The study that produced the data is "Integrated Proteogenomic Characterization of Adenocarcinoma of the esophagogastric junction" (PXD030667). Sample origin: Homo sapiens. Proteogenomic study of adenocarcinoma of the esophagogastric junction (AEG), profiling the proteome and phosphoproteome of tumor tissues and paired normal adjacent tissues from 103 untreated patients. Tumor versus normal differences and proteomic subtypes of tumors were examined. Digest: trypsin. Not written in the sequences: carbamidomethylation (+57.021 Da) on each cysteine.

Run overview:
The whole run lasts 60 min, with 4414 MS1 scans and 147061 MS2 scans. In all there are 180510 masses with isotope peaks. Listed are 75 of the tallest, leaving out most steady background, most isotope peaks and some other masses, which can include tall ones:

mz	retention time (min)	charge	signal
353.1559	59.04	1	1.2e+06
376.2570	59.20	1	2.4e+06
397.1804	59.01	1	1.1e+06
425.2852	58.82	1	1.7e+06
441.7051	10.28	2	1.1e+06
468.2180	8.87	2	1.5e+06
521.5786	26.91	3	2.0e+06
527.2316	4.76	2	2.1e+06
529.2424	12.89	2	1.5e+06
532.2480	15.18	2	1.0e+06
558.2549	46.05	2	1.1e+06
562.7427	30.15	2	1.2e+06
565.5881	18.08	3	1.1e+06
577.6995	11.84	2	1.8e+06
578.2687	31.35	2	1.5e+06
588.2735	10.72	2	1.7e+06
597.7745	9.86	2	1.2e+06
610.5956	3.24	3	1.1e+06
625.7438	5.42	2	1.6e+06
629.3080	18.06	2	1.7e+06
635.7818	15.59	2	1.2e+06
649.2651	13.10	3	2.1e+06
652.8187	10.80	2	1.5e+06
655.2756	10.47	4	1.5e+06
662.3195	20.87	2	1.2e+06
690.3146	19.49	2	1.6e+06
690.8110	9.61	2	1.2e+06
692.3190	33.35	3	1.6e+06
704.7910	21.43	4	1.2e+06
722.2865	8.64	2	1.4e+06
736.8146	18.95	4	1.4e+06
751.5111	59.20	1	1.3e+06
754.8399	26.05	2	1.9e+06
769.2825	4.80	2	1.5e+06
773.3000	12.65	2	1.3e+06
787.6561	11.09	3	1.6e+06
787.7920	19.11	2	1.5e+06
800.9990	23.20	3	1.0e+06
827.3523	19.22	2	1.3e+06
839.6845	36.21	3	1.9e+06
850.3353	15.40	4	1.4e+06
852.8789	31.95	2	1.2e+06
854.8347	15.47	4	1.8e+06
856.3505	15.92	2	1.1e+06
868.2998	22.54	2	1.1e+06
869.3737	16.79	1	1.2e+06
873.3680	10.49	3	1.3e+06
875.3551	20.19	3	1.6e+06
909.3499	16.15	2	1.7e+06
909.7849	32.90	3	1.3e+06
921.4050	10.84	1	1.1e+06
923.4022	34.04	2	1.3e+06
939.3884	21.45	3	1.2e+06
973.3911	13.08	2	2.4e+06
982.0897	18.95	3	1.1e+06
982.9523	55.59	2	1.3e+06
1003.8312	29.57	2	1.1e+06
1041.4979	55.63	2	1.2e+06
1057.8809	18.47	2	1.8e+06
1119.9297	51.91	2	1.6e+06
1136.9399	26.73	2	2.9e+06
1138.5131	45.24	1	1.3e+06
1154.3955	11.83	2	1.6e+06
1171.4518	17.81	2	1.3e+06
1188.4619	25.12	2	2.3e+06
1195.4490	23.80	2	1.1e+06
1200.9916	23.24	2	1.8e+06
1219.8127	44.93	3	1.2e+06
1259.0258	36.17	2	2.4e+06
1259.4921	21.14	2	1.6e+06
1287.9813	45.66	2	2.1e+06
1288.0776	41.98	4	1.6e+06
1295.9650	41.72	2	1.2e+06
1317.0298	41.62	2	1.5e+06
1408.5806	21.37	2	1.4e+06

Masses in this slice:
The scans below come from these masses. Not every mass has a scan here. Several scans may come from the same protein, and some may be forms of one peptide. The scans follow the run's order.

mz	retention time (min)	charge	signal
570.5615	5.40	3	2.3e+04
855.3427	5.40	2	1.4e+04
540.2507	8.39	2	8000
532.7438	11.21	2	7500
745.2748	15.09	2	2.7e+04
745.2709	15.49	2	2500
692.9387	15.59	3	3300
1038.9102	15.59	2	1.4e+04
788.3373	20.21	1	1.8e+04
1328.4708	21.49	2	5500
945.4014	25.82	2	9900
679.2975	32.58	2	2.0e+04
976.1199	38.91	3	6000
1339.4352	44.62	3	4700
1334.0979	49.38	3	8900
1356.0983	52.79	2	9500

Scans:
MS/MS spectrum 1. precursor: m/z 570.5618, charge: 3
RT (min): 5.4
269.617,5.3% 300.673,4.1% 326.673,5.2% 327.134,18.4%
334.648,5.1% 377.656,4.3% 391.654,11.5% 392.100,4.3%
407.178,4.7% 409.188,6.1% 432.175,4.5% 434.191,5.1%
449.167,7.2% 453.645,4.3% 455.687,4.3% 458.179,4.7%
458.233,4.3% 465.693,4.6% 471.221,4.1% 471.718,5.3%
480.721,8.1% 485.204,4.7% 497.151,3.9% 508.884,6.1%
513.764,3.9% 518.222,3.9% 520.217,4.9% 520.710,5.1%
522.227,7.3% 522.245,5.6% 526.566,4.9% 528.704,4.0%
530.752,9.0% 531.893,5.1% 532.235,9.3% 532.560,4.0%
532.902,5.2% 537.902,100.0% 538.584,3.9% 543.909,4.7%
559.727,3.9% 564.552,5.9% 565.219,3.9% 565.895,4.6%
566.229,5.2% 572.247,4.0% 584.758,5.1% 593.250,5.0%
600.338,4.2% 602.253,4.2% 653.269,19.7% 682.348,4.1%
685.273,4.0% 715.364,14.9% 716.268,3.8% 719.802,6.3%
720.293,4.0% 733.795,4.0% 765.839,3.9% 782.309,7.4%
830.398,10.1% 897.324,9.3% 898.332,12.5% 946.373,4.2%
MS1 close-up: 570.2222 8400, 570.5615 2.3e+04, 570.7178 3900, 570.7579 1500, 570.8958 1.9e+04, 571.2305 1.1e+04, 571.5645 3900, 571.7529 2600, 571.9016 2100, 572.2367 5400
Matched peaks: 407.178 y6(2+) | 409.188 b3 | 269.617 b4(2+) | 653.269 b5 | 327.134 b5(2+) | 782.309 b6 | 391.654 b6(2+) | 897.324 b7 | 449.167 b7(2+) | 600.338 y5-H3PO4 | 300.673 y5-H3PO4(2+) | 715.364 y6-H3PO4 | 830.398 y7-H3PO4 | 455.687 y7-H2O(2+) | 520.710 y8-NH3(2+) | 602.253 y10-H3PO4(2+) | 520.217 b4-H2O | 537.902 precursor-H3PO4(3+) | 564.552 precursor-H2O(3+)
Call: RHDEDEDDS[Phospho]LKDR
Confidence: 0.99
Source protein: Protein furry homolog-like (FRYL, O94915)

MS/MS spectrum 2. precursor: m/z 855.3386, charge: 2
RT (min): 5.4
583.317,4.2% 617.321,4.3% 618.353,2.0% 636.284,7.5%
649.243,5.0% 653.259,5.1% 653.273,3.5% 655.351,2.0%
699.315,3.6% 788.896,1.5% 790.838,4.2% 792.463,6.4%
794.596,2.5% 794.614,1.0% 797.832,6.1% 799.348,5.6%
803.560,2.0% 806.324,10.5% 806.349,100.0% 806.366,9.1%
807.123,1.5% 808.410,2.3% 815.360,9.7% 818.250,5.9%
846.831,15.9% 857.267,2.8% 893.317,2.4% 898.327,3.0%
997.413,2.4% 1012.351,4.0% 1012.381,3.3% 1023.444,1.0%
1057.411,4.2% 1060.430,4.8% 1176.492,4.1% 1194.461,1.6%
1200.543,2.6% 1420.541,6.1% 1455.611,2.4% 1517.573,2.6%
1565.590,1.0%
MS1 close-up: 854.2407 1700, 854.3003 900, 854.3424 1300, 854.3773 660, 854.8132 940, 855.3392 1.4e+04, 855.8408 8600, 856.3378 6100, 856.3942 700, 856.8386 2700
Matched peaks: 1057.411 y8 | 653.259 b5 | 1012.351 b8 | 1420.541 b11 | 1455.611 y12-H3PO4 | 1194.461 b10-H3PO4 | 1517.573 b12-H2O | 806.349 precursor-H3PO4(2+) | 846.831 precursor-NH3(2+)
Call: RHDEDEDDS[Phospho]LKDR
Confidence: 0.90
Source protein: Protein furry homolog-like (FRYL, O94915)

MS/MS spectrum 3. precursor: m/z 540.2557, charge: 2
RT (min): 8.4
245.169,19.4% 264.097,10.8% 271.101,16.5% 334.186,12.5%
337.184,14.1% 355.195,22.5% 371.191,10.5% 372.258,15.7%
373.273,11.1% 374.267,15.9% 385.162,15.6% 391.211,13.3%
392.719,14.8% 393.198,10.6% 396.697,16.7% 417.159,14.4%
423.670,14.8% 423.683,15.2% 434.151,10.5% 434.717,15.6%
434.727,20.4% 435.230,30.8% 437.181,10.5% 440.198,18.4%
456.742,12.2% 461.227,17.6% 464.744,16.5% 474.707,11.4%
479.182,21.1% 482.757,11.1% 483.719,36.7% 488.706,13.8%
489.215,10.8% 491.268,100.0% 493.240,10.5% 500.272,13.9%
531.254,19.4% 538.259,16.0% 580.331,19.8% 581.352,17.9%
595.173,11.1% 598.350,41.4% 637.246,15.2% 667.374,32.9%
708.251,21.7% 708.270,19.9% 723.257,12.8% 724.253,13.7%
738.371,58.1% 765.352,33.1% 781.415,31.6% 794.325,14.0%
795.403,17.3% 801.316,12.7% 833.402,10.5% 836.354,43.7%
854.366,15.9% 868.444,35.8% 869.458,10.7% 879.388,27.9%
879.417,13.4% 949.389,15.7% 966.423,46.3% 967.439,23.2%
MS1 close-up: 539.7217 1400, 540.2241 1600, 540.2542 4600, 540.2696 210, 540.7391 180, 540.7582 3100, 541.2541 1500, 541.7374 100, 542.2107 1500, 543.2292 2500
Matched peaks: 372.258 y3 | 598.350 y5 | 765.352 y6 | 879.388 y7 | 440.198 y7(2+) | 966.423 y8 | 483.719 y8(2+) | 708.251 b6 | 836.354 b7 | 580.331 y5-H2O | 667.374 y6-H3PO4 | 334.186 y6-H3PO4(2+) | 781.415 y7-H3PO4 | 391.211 y7-H3PO4(2+) | 868.444 y8-H3PO4 | 949.389 y8-NH3 | 434.727 y8-H3PO4(2+) | 474.707 y8-H2O(2+) | 738.371 b7-H3PO4 | 491.268 precursor-H3PO4(2+) | 531.254 precursor-H2O(2+) | 337.184 internal-PEK-H2O | 355.195 internal-PEK
Call: ISNS[Phospho]PEKPK
Confidence: 0.99
Source protein: Activin receptor type-1-like (ACVRL1, P37023)

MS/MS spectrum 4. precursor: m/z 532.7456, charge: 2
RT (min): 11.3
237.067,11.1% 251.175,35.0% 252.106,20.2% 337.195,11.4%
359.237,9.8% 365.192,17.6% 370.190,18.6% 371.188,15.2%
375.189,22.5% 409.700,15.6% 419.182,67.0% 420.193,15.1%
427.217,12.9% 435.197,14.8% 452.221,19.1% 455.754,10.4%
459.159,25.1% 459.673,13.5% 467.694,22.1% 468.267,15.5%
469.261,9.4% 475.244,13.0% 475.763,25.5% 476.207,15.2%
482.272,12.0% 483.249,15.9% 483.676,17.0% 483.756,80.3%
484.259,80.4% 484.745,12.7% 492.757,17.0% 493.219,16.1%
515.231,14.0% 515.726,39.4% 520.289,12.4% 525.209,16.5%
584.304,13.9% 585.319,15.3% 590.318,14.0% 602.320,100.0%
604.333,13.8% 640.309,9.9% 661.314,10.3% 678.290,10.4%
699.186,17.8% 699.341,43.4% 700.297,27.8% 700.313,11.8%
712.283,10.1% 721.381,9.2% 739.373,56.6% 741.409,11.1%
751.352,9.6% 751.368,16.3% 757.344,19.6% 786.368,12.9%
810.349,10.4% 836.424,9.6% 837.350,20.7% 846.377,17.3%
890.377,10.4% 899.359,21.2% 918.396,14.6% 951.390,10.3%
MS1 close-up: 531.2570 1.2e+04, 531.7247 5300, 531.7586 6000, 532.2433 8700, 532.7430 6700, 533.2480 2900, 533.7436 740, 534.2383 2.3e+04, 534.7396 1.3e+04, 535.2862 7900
Matched peaks: 359.237 y3 | 700.297 y6 | 837.350 y7 | 419.182 y7(2+) | 951.390 y8 | 476.207 y8(2+) | 365.192 b3 | 452.221 b4 | 890.377 b8 | 602.320 y6-H3PO4 | 739.373 y7-H3PO4 | 370.190 y7-H3PO4(2+) | 427.217 y8-H3PO4(2+) | 467.694 y8-NH3(2+) | 435.197 b4-NH3 | 337.195 a3 | 483.756 precursor-H3PO4(2+) | 484.259 precursor-H3PO4(2+) isotope
Call: INHSSS[Phospho]LAR
Confidence: 0.45
Not ruled out: INHSS[Phospho]SLAR, probability 0.45; INHS[Phospho]SSLAR, probability 0.05
Same sequence; the site is what is uncertain.
Source protein: Protein furry homolog-like (FRYL, O94915)

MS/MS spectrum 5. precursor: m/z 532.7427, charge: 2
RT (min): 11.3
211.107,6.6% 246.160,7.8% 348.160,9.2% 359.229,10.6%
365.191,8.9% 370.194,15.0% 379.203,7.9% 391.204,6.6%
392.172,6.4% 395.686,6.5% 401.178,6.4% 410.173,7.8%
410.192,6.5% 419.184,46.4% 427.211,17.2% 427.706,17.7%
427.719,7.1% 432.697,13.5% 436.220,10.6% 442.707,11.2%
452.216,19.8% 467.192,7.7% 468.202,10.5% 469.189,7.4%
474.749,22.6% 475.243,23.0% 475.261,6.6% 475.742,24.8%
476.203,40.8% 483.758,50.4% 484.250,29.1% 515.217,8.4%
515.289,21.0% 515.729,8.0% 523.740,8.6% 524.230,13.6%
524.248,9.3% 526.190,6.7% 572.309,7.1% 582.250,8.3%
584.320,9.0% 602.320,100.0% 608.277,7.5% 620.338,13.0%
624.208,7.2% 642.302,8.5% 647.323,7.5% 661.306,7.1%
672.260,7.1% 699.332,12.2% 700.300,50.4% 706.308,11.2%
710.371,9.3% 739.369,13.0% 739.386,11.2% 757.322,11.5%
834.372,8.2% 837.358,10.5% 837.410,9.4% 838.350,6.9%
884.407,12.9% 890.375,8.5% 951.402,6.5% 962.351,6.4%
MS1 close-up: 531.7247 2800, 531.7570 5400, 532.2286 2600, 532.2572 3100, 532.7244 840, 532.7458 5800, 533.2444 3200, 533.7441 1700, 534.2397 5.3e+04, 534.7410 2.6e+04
Matched peaks: 700.300 y6 | 837.358 y7 | 419.184 y7(2+) | 951.402 y8 | 476.203 y8(2+) | 365.191 b3 | 410.173 b7(2+) | 890.375 b8 | 515.289 y5-H3PO4 | 602.320 y6-H3PO4 | 739.386 y7-H3PO4 | 370.194 y7-H3PO4(2+) | 427.211 y8-H3PO4(2+) | 211.107 b2-NH3 | 608.277 b6-H3PO4 | 483.758 precursor-H3PO4(2+) | 523.740 precursor-H2O(2+) | 524.230 precursor-NH3(2+)
Call: INHSSS[Phospho]LAR
Confidence: 0.70
Not ruled out: INHSS[Phospho]SLAR, probability 0.25
Same sequence; the site is what is uncertain.
Source protein: Protein furry homolog-like (FRYL, O94915)

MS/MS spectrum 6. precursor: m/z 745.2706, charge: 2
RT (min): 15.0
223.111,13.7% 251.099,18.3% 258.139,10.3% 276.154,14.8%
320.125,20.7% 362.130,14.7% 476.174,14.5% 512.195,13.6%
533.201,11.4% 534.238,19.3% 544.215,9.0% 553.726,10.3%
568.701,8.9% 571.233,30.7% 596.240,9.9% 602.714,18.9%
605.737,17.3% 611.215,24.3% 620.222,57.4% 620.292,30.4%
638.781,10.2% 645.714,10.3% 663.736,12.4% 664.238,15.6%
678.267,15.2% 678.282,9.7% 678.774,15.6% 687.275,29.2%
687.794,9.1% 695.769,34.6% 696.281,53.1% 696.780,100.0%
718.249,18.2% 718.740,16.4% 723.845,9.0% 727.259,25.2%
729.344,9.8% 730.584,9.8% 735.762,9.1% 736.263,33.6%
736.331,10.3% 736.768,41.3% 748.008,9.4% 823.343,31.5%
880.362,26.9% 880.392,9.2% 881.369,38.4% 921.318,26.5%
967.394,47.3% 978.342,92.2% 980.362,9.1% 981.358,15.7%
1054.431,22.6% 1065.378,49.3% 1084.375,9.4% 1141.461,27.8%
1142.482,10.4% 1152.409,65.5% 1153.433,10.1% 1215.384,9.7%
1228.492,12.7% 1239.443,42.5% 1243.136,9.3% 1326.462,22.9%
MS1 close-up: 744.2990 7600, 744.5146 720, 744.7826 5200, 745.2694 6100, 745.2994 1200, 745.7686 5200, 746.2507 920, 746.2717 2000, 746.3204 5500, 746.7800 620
Matched peaks: 276.154 y2 | 534.238 y4 | 921.318 y7 | 978.342 y8 | 1065.378 y9 | 1152.409 y10 | 1239.443 y11 | 620.222 y11(2+) | 1326.462 y12 | 663.736 y12(2+) | 251.099 b2 | 512.195 b5 | 823.343 y7-H3PO4 | 880.362 y8-H3PO4 | 967.394 y9-H3PO4 | 1054.431 y10-H3PO4 | 1141.461 y11-H3PO4 | 571.233 y11-H3PO4(2+) | 611.215 y11-H2O(2+) | 1228.492 y12-H3PO4 | 320.125 b3-H2O | 223.111 a2 | 696.281 precursor-H3PO4(2+) | 736.263 precursor-H2O(2+) | 664.238 y12(2+) isotope | 736.768 precursor-H2O(2+) isotope
Call: YSSSSGGS[Phospho]YEEEK
Confidence: 0.99
Source protein: Protein furry homolog-like (FRYL, O94915)

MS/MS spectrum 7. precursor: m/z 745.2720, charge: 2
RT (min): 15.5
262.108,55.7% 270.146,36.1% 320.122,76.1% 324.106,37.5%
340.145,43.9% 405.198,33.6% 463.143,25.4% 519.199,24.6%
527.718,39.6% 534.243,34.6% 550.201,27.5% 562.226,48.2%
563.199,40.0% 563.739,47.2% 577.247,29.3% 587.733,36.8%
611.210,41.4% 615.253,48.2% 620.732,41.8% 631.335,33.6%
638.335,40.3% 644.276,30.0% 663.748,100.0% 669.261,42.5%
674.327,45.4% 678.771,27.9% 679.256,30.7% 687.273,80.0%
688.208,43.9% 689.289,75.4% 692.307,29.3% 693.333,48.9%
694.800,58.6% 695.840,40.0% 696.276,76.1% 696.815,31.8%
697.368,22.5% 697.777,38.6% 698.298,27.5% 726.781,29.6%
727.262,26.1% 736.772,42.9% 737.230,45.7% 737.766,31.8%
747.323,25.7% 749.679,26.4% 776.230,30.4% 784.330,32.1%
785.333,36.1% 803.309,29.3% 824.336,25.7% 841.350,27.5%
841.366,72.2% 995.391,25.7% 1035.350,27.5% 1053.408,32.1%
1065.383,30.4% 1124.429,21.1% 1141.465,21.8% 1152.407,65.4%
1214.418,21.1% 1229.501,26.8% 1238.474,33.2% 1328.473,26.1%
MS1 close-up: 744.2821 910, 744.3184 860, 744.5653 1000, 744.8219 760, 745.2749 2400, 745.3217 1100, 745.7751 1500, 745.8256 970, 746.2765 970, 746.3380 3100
The same precursor as scan 6. A modification may sit on another residue here, which would move the fragments between the two sites. The peaks in common include scan 6's y4, y9, y10 and y12(2+).
Matched peaks: 405.198 y3 | 534.243 y4 | 784.330 y6 | 841.350 y7 | 1065.383 y9 | 1152.407 y10 | 663.748 y12(2+) | 824.336 y7-NH3 | 527.718 y10-H3PO4(2+) | 1141.465 y11-H3PO4 | 611.210 y11-H2O(2+) | 320.122 b3-H2O | 688.208 b7-H2O | 696.276 precursor-H3PO4(2+) | 736.772 precursor-NH3(2+)
Call: YSSSS[Phospho]GGSYEEEK
Confidence: 0.95
Source protein: Protein furry homolog-like (FRYL, O94915)

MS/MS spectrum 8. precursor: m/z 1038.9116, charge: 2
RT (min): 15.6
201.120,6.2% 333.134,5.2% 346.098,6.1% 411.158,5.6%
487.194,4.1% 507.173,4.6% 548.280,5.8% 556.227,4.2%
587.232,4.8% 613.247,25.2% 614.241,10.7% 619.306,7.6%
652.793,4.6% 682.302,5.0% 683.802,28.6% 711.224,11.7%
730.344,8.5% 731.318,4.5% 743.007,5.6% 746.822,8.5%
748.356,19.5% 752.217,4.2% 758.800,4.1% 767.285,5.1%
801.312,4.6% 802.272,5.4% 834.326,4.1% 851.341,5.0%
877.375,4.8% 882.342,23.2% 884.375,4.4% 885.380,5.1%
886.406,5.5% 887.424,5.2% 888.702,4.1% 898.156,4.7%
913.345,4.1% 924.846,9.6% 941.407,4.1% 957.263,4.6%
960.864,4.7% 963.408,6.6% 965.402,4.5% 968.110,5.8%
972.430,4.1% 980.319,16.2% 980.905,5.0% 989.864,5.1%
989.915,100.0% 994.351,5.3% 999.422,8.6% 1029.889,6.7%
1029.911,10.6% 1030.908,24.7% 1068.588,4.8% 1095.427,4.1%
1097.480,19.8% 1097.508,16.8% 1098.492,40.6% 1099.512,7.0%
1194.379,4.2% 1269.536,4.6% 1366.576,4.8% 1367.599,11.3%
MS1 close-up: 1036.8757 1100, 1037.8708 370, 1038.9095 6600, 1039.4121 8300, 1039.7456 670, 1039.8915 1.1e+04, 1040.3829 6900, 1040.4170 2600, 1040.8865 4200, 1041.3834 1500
Matched peaks: 548.280 y5 | 619.306 y6 | 748.356 y7 | 1097.508 y10 | 1269.536 y12 | 1366.576 y13 | 683.802 y13(2+) | 924.846 y17(2+) | 711.224 b6 | 980.319 b9 | 730.344 y7-H2O | 731.318 y7-NH3 | 758.800 y14-NH3(2+) | 746.822 y15-H3PO4(2+) | 851.341 y16-H2O(2+) | 613.247 b6-H3PO4 | 882.342 b9-H3PO4 | 201.120 a2 | 989.915 precursor-H3PO4(2+) | 1029.911 precursor-H2O(2+)
Call: VEEEGS[Phospho]PGDPDHEASTQGR
Confidence: 0.90
Source protein: Opioid growth factor receptor (OGFR, Q9NZT2)

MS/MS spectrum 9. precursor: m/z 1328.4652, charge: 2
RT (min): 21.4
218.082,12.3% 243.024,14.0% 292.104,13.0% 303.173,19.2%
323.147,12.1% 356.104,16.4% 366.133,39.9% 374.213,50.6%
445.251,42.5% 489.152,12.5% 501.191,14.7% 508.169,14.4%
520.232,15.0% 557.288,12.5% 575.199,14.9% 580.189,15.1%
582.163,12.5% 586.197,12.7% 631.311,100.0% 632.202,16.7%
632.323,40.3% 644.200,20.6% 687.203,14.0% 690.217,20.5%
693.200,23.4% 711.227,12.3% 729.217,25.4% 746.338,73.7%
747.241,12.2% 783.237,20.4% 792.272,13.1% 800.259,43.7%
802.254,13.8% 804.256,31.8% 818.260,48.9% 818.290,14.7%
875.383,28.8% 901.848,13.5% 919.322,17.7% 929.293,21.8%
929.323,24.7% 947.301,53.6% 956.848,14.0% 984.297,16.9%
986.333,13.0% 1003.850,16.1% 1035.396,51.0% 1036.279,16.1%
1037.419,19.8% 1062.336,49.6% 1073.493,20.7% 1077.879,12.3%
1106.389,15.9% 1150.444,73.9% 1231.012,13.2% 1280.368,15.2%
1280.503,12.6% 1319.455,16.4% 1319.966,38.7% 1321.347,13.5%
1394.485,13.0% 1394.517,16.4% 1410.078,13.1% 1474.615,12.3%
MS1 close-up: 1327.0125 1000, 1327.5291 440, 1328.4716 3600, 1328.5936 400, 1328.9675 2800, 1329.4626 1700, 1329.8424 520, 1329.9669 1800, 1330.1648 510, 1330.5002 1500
Matched peaks: 303.173 y3 | 374.213 y4 | 445.251 y5 | 631.311 y7 | 746.338 y8 | 875.383 y9 | 1035.396 y10 | 1150.444 y11 | 1394.517 y13 | 632.202 b5 | 747.241 b6 | 818.260 b7 | 947.301 b8 | 1062.336 b9 | 1003.850 y19-H2O(2+) | 356.104 b3-H2O | 729.217 b6-H2O | 800.259 b7-H2O | 929.293 b8-H2O | 1319.455 precursor-H2O(2+) | 1319.966 precursor-NH3(2+)
Call: EEDEEDAEDAEDEDCEDGEAAGAR
Confidence: 0.99
Source protein: Opioid growth factor receptor (OGFR, Q9NZT2)

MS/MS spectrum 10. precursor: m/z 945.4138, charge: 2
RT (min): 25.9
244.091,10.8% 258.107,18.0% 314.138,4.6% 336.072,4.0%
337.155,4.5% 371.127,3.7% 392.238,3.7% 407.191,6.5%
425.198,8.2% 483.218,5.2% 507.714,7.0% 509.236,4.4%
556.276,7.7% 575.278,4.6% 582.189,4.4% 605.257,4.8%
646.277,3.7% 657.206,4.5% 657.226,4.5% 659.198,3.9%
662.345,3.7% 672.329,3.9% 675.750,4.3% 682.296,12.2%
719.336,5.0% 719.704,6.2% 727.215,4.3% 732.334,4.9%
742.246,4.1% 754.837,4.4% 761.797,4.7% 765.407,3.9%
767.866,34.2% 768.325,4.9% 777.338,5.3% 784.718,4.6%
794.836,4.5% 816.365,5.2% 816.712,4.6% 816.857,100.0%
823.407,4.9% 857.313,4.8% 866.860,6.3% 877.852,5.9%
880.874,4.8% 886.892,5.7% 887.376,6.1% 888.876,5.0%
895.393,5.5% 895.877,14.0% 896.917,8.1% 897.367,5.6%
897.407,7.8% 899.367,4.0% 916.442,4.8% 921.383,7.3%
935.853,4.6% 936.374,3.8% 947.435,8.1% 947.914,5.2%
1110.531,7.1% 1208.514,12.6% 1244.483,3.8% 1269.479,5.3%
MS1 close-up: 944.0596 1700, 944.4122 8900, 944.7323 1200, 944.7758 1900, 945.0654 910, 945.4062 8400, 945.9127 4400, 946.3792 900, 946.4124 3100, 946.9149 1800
Matched peaks: 1208.514 y11 | 768.325 y14(2+) | 816.857 y15(2+) | 880.874 y16(2+) | 258.107 b2 | 682.296 b6 | 1110.531 y11-H3PO4 | 719.336 y14-H3PO4(2+) | 767.866 y15-H3PO4(2+) | 337.155 b3-H2O | 425.198 internal-PPTE
Call: EQPPTEPGPQSAS[Phospho]EVEK
Confidence: 0.55
Not ruled out: EQPPTEPGPQS[Phospho]ASEVEK, probability 0.35
Same sequence; the site is what is uncertain.
Source protein: Opioid growth factor receptor (OGFR, Q9NZT2)

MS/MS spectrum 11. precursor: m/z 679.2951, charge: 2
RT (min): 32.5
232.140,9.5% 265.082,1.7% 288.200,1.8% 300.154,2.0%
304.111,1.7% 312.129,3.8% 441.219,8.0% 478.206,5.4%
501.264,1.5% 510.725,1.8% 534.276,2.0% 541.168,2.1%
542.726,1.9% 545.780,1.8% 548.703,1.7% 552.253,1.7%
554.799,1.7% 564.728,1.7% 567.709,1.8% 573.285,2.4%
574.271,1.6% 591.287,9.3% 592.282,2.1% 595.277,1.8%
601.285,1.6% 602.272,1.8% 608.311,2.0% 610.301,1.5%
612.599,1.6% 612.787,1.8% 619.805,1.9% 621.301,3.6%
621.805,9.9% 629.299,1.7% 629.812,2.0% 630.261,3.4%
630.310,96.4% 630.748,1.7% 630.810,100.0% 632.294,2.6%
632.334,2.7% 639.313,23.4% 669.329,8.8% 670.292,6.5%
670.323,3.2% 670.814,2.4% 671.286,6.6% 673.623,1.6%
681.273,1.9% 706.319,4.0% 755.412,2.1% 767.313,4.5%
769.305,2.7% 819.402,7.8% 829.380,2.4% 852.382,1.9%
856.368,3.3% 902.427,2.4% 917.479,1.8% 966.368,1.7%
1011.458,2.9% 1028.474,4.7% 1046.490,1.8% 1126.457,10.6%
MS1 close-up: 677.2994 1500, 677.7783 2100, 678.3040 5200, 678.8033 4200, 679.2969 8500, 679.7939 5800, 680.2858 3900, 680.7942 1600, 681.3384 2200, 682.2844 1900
Matched peaks: 232.140 y2 | 478.206 y4 | 591.287 y5 | 706.319 y6 | 819.402 y7 | 767.313 b6 | 1126.457 b9 | 573.285 y5-H2O | 574.271 y5-NH3 | 902.427 y8-H3PO4 | 552.253 y10-H3PO4(2+) | 441.219 b4-H3PO4 | 669.329 b6-H3PO4 | 1028.474 b9-H3PO4 | 630.310 precursor-H3PO4(2+) | 670.292 precursor-H2O(2+) | 630.810 precursor-H3PO4(2+) isotope
Call: RSNT[Phospho]LDIMDGR
Confidence: 0.60
Not ruled out: RS[Phospho]NTLDIMDGR, probability 0.35
Same sequence; the site is what is uncertain.
Source protein: Protein furry homolog-like (FRYL, O94915)

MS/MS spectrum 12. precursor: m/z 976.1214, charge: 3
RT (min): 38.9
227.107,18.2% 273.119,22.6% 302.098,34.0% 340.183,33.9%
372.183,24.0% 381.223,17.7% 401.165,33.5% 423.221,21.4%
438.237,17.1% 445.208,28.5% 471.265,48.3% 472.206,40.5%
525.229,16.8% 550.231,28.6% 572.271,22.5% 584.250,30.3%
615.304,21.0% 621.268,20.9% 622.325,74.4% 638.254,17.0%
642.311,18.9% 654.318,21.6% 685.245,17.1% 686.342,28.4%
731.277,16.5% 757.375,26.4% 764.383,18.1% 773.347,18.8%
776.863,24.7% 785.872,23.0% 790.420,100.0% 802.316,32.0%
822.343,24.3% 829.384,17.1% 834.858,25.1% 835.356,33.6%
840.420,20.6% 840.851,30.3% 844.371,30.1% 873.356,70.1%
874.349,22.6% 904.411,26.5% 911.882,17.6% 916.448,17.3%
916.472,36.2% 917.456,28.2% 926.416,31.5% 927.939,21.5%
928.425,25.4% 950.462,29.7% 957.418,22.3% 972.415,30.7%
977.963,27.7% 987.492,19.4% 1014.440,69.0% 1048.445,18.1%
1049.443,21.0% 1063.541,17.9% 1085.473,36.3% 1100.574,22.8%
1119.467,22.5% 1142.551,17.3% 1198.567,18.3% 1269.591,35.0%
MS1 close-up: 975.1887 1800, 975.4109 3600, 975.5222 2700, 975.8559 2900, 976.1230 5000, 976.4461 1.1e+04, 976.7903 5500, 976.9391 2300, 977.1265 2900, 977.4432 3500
Matched peaks: 381.223 y3 | 438.237 y4 | 622.325 y6 | 790.420 y8 | 957.418 y9 | 1014.440 y10 | 1085.473 y11 | 1198.567 y12 | 1269.591 y13 | 977.963 y21(2+) | 401.165 b4 | 472.206 b5 | 731.277 b8 | 802.316 b9 | 873.356 b10 | 972.415 b11 | 916.472 y10-H3PO4 | 987.492 y11-H3PO4 | 1100.574 y12-H3PO4 | 273.119 internal-ASGG | 302.098 internal-DEG
Call: VDEGAGDSAAVASGGAQTLALAGS[Phospho]PAPSGHPK
Confidence: 0.90
Source protein: Opioid growth factor receptor (OGFR, Q9NZT2)

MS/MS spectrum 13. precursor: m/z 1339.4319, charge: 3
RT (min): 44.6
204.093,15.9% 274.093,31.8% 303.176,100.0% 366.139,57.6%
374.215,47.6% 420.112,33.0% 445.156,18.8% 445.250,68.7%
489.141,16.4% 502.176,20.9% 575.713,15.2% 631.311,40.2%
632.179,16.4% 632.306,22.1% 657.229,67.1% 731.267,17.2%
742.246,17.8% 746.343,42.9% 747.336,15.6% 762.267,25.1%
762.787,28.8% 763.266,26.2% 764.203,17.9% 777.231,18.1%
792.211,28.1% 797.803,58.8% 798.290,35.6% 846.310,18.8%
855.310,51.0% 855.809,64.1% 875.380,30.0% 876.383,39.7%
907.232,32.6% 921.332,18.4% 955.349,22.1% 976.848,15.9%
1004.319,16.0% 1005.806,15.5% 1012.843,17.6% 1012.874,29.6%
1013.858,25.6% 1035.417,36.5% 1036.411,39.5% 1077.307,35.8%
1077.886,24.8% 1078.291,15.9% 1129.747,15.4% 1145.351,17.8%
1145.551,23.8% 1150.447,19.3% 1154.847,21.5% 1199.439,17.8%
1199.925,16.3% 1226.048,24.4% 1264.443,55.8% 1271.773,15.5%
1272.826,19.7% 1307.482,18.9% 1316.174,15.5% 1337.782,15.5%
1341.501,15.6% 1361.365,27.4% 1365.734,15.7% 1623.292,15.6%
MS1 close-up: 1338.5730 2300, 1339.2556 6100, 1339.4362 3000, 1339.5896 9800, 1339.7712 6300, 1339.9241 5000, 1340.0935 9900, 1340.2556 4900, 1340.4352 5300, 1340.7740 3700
Against scan 9, the neutral mass is about 1360.36 Da heavier. Shared peaks include scan 9's y3, y4, y5, y7, y8, y9, y10 and y11.
Matched peaks: 303.176 y3 | 374.215 y4 | 445.250 y5 | 631.311 y7 | 746.343 y8 | 875.380 y9 | 1035.417 y10 | 1150.447 y11 | 762.267 y14(2+) | 797.803 y15(2+) | 855.310 y16(2+) | 955.349 y18(2+) | 1012.874 y19(2+) | 1199.439 y22(2+) | 420.112 b3 | 632.179 b5 | 792.211 b6 | 907.232 b7 | 1361.365 b10 | 846.310 y16-H2O(2+) | 1077.307 b9-H3PO4 | 445.156 internal-EEDA | 855.809 y16(2+) isotope | 1036.411 y10 isotope
Call: [Acetyl]-M[Oxidation]DDPDCDS[Phospho]TWEEDEEDAEDAEDEDCEDGEAAGAR
Confidence: 0.85
Not ruled out: [Acetyl]-M[Oxidation]DDPDCDST[Phospho]WEEDEEDAEDAEDEDCEDGEAAGAR, probability 0.10
Same sequence; the site is what is uncertain.
Source protein: Opioid growth factor receptor (OGFR, Q9NZT2)

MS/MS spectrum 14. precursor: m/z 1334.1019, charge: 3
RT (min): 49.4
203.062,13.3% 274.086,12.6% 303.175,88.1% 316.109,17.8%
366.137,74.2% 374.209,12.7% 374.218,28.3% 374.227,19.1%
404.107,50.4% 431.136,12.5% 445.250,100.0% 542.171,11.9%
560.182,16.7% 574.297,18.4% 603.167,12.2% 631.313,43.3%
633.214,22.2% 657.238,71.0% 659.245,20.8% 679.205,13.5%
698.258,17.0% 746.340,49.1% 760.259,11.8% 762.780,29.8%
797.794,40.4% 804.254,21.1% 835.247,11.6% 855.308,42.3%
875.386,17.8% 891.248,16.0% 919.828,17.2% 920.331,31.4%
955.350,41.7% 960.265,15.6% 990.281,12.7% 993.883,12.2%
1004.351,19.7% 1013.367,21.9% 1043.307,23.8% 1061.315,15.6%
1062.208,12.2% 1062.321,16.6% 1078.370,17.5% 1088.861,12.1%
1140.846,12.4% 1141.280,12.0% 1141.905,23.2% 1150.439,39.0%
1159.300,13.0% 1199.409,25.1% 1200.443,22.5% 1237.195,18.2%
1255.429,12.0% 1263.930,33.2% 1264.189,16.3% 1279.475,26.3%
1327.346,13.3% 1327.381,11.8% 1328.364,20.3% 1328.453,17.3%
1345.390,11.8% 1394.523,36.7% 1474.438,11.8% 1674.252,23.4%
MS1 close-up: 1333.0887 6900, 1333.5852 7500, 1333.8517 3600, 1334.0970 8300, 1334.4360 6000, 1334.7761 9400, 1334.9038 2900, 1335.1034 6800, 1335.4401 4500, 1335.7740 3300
Compared with scan 13, this peptide measures about 15.99 Da lighter. Recurring here: scan 13's y5, y7, y8, y9, y11, y15(2+), y16(2+) and y18(2+). Moved by the same mass: that scan's b7 to 891.248, b10 to 1345.390.
Matched peaks: 303.175 y3 | 374.218 y4 | 445.250 y5 | 574.297 y6 | 631.313 y7 | 746.340 y8 | 875.386 y9 | 1150.439 y11 | 1279.475 y12 | 1394.523 y13 | 797.794 y15(2+) | 855.308 y16(2+) | 919.828 y17(2+) | 955.350 y18(2+) | 1141.905 y21(2+) | 1199.409 y22(2+) | 1263.930 y23(2+) | 1328.453 y24(2+) | 404.107 b3 | 891.248 b7 | 1159.300 b9 | 1345.390 b10 | 1474.438 b11 | 1004.351 y19-NH3(2+) | 1255.429 y23-NH3(2+) | 960.265 b8-H3PO4 | 1061.315 b9-H3PO4 | 1141.280 b9-H2O | 1327.381 b10-H2O | 920.331 y17(2+) isotope | 1062.321 b9-H3PO4 isotope
Call: [Acetyl]-MDDPDCDS[Phospho]TWEEDEEDAEDAEDEDCEDGEAAGAR
Confidence: 0.95
Source protein: Opioid growth factor receptor (OGFR, Q9NZT2)

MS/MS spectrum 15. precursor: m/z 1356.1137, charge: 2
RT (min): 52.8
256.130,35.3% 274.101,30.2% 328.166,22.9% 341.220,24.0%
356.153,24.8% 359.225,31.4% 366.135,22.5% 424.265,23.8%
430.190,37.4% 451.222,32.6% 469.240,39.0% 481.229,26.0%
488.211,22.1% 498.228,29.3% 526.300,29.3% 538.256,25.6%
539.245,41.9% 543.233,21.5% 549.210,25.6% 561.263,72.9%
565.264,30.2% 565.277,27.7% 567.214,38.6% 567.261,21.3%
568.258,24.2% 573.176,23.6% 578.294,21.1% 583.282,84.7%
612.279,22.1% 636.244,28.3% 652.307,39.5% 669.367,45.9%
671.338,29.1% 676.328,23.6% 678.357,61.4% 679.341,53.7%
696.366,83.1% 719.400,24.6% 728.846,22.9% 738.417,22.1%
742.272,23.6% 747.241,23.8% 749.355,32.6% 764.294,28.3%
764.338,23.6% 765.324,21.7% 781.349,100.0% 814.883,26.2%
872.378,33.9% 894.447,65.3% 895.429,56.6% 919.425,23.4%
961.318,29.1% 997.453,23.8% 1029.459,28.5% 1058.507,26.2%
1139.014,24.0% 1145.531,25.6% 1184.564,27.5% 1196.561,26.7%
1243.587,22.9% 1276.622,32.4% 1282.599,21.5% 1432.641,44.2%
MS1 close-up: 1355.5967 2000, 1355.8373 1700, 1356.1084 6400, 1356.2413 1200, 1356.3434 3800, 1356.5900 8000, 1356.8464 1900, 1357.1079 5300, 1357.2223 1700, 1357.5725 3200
Matched peaks: 561.263 y5 | 781.349 y7 | 894.447 y8 | 1432.641 y13 | 567.214 b5 | 764.338 y7-NH3 | 1184.564 y22-H2O(2+) | 356.153 b4-H3PO4 | 469.240 b5-H3PO4 | 549.210 b5-H2O | 583.282 b6-H3PO4 | 696.366 b7-H3PO4
Call: S[Phospho]TGQLNLSTSPINSSSYLGYNSNAR
Confidence: 0.80
Not ruled out: ST[Phospho]GQLNLSTSPINSSSYLGYNSNAR, probability 0.05
Same sequence; the site is what is uncertain.
Source protein: Protein furry homolog-like (FRYL, O94915)

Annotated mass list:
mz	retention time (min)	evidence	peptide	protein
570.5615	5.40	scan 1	RHDEDEDDS[Phospho]LKDR	FRYL
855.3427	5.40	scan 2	RHDEDEDDS[Phospho]LKDR	FRYL
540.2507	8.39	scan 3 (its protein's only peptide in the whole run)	ISNS[Phospho]PEKPK	ACVRL1 (rests on one peptide)
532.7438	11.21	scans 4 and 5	INHSSS[Phospho]LAR (site uncertain)	FRYL
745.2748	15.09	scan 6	YSSSSGGS[Phospho]YEEEK	FRYL
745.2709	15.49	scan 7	YSSSS[Phospho]GGSYEEEK	FRYL
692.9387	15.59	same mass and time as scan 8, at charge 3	VEEEGS[Phospho]PGDPDHEASTQGR	OGFR
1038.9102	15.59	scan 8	VEEEGS[Phospho]PGDPDHEASTQGR	OGFR
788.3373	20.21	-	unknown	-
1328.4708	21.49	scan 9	EEDEEDAEDAEDEDCEDGEAAGAR	OGFR
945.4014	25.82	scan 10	EQPPTEPGPQSAS[Phospho]EVEK (site uncertain)	OGFR
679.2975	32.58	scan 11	RSNT[Phospho]LDIMDGR (site uncertain)	FRYL
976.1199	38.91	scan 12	VDEGAGDSAAVASGGAQTLALAGS[Phospho]PAPSGHPK	OGFR
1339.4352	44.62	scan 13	[Acetyl]-M[Oxidation]DDPDCDS[Phospho]TWEEDEEDAEDAEDEDCEDGEAAGAR (site uncertain)	OGFR
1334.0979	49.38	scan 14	[Acetyl]-MDDPDCDS[Phospho]TWEEDEEDAEDAEDEDCEDGEAAGAR	OGFR
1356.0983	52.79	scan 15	S[Phospho]TGQLNLSTSPINSSSYLGYNSNAR (site uncertain)	FRYL

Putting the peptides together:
- Scans 1, 2, 4, 5, 6, 7, 11 and 15: 5 peptides of Protein furry homolog-like (FRYL, O94915). These scans cover residues 1329-1341, 1532-1544, 1914-1938 and 1956-1975 of its 3013 residues.
- Scans 8, 9, 10, 12, 13 and 14: 5 peptides of Opioid growth factor receptor (OGFR, Q9NZT2). These scans cover residues 1-34, 310-328, 393-409 and 461-492 of its 677 residues.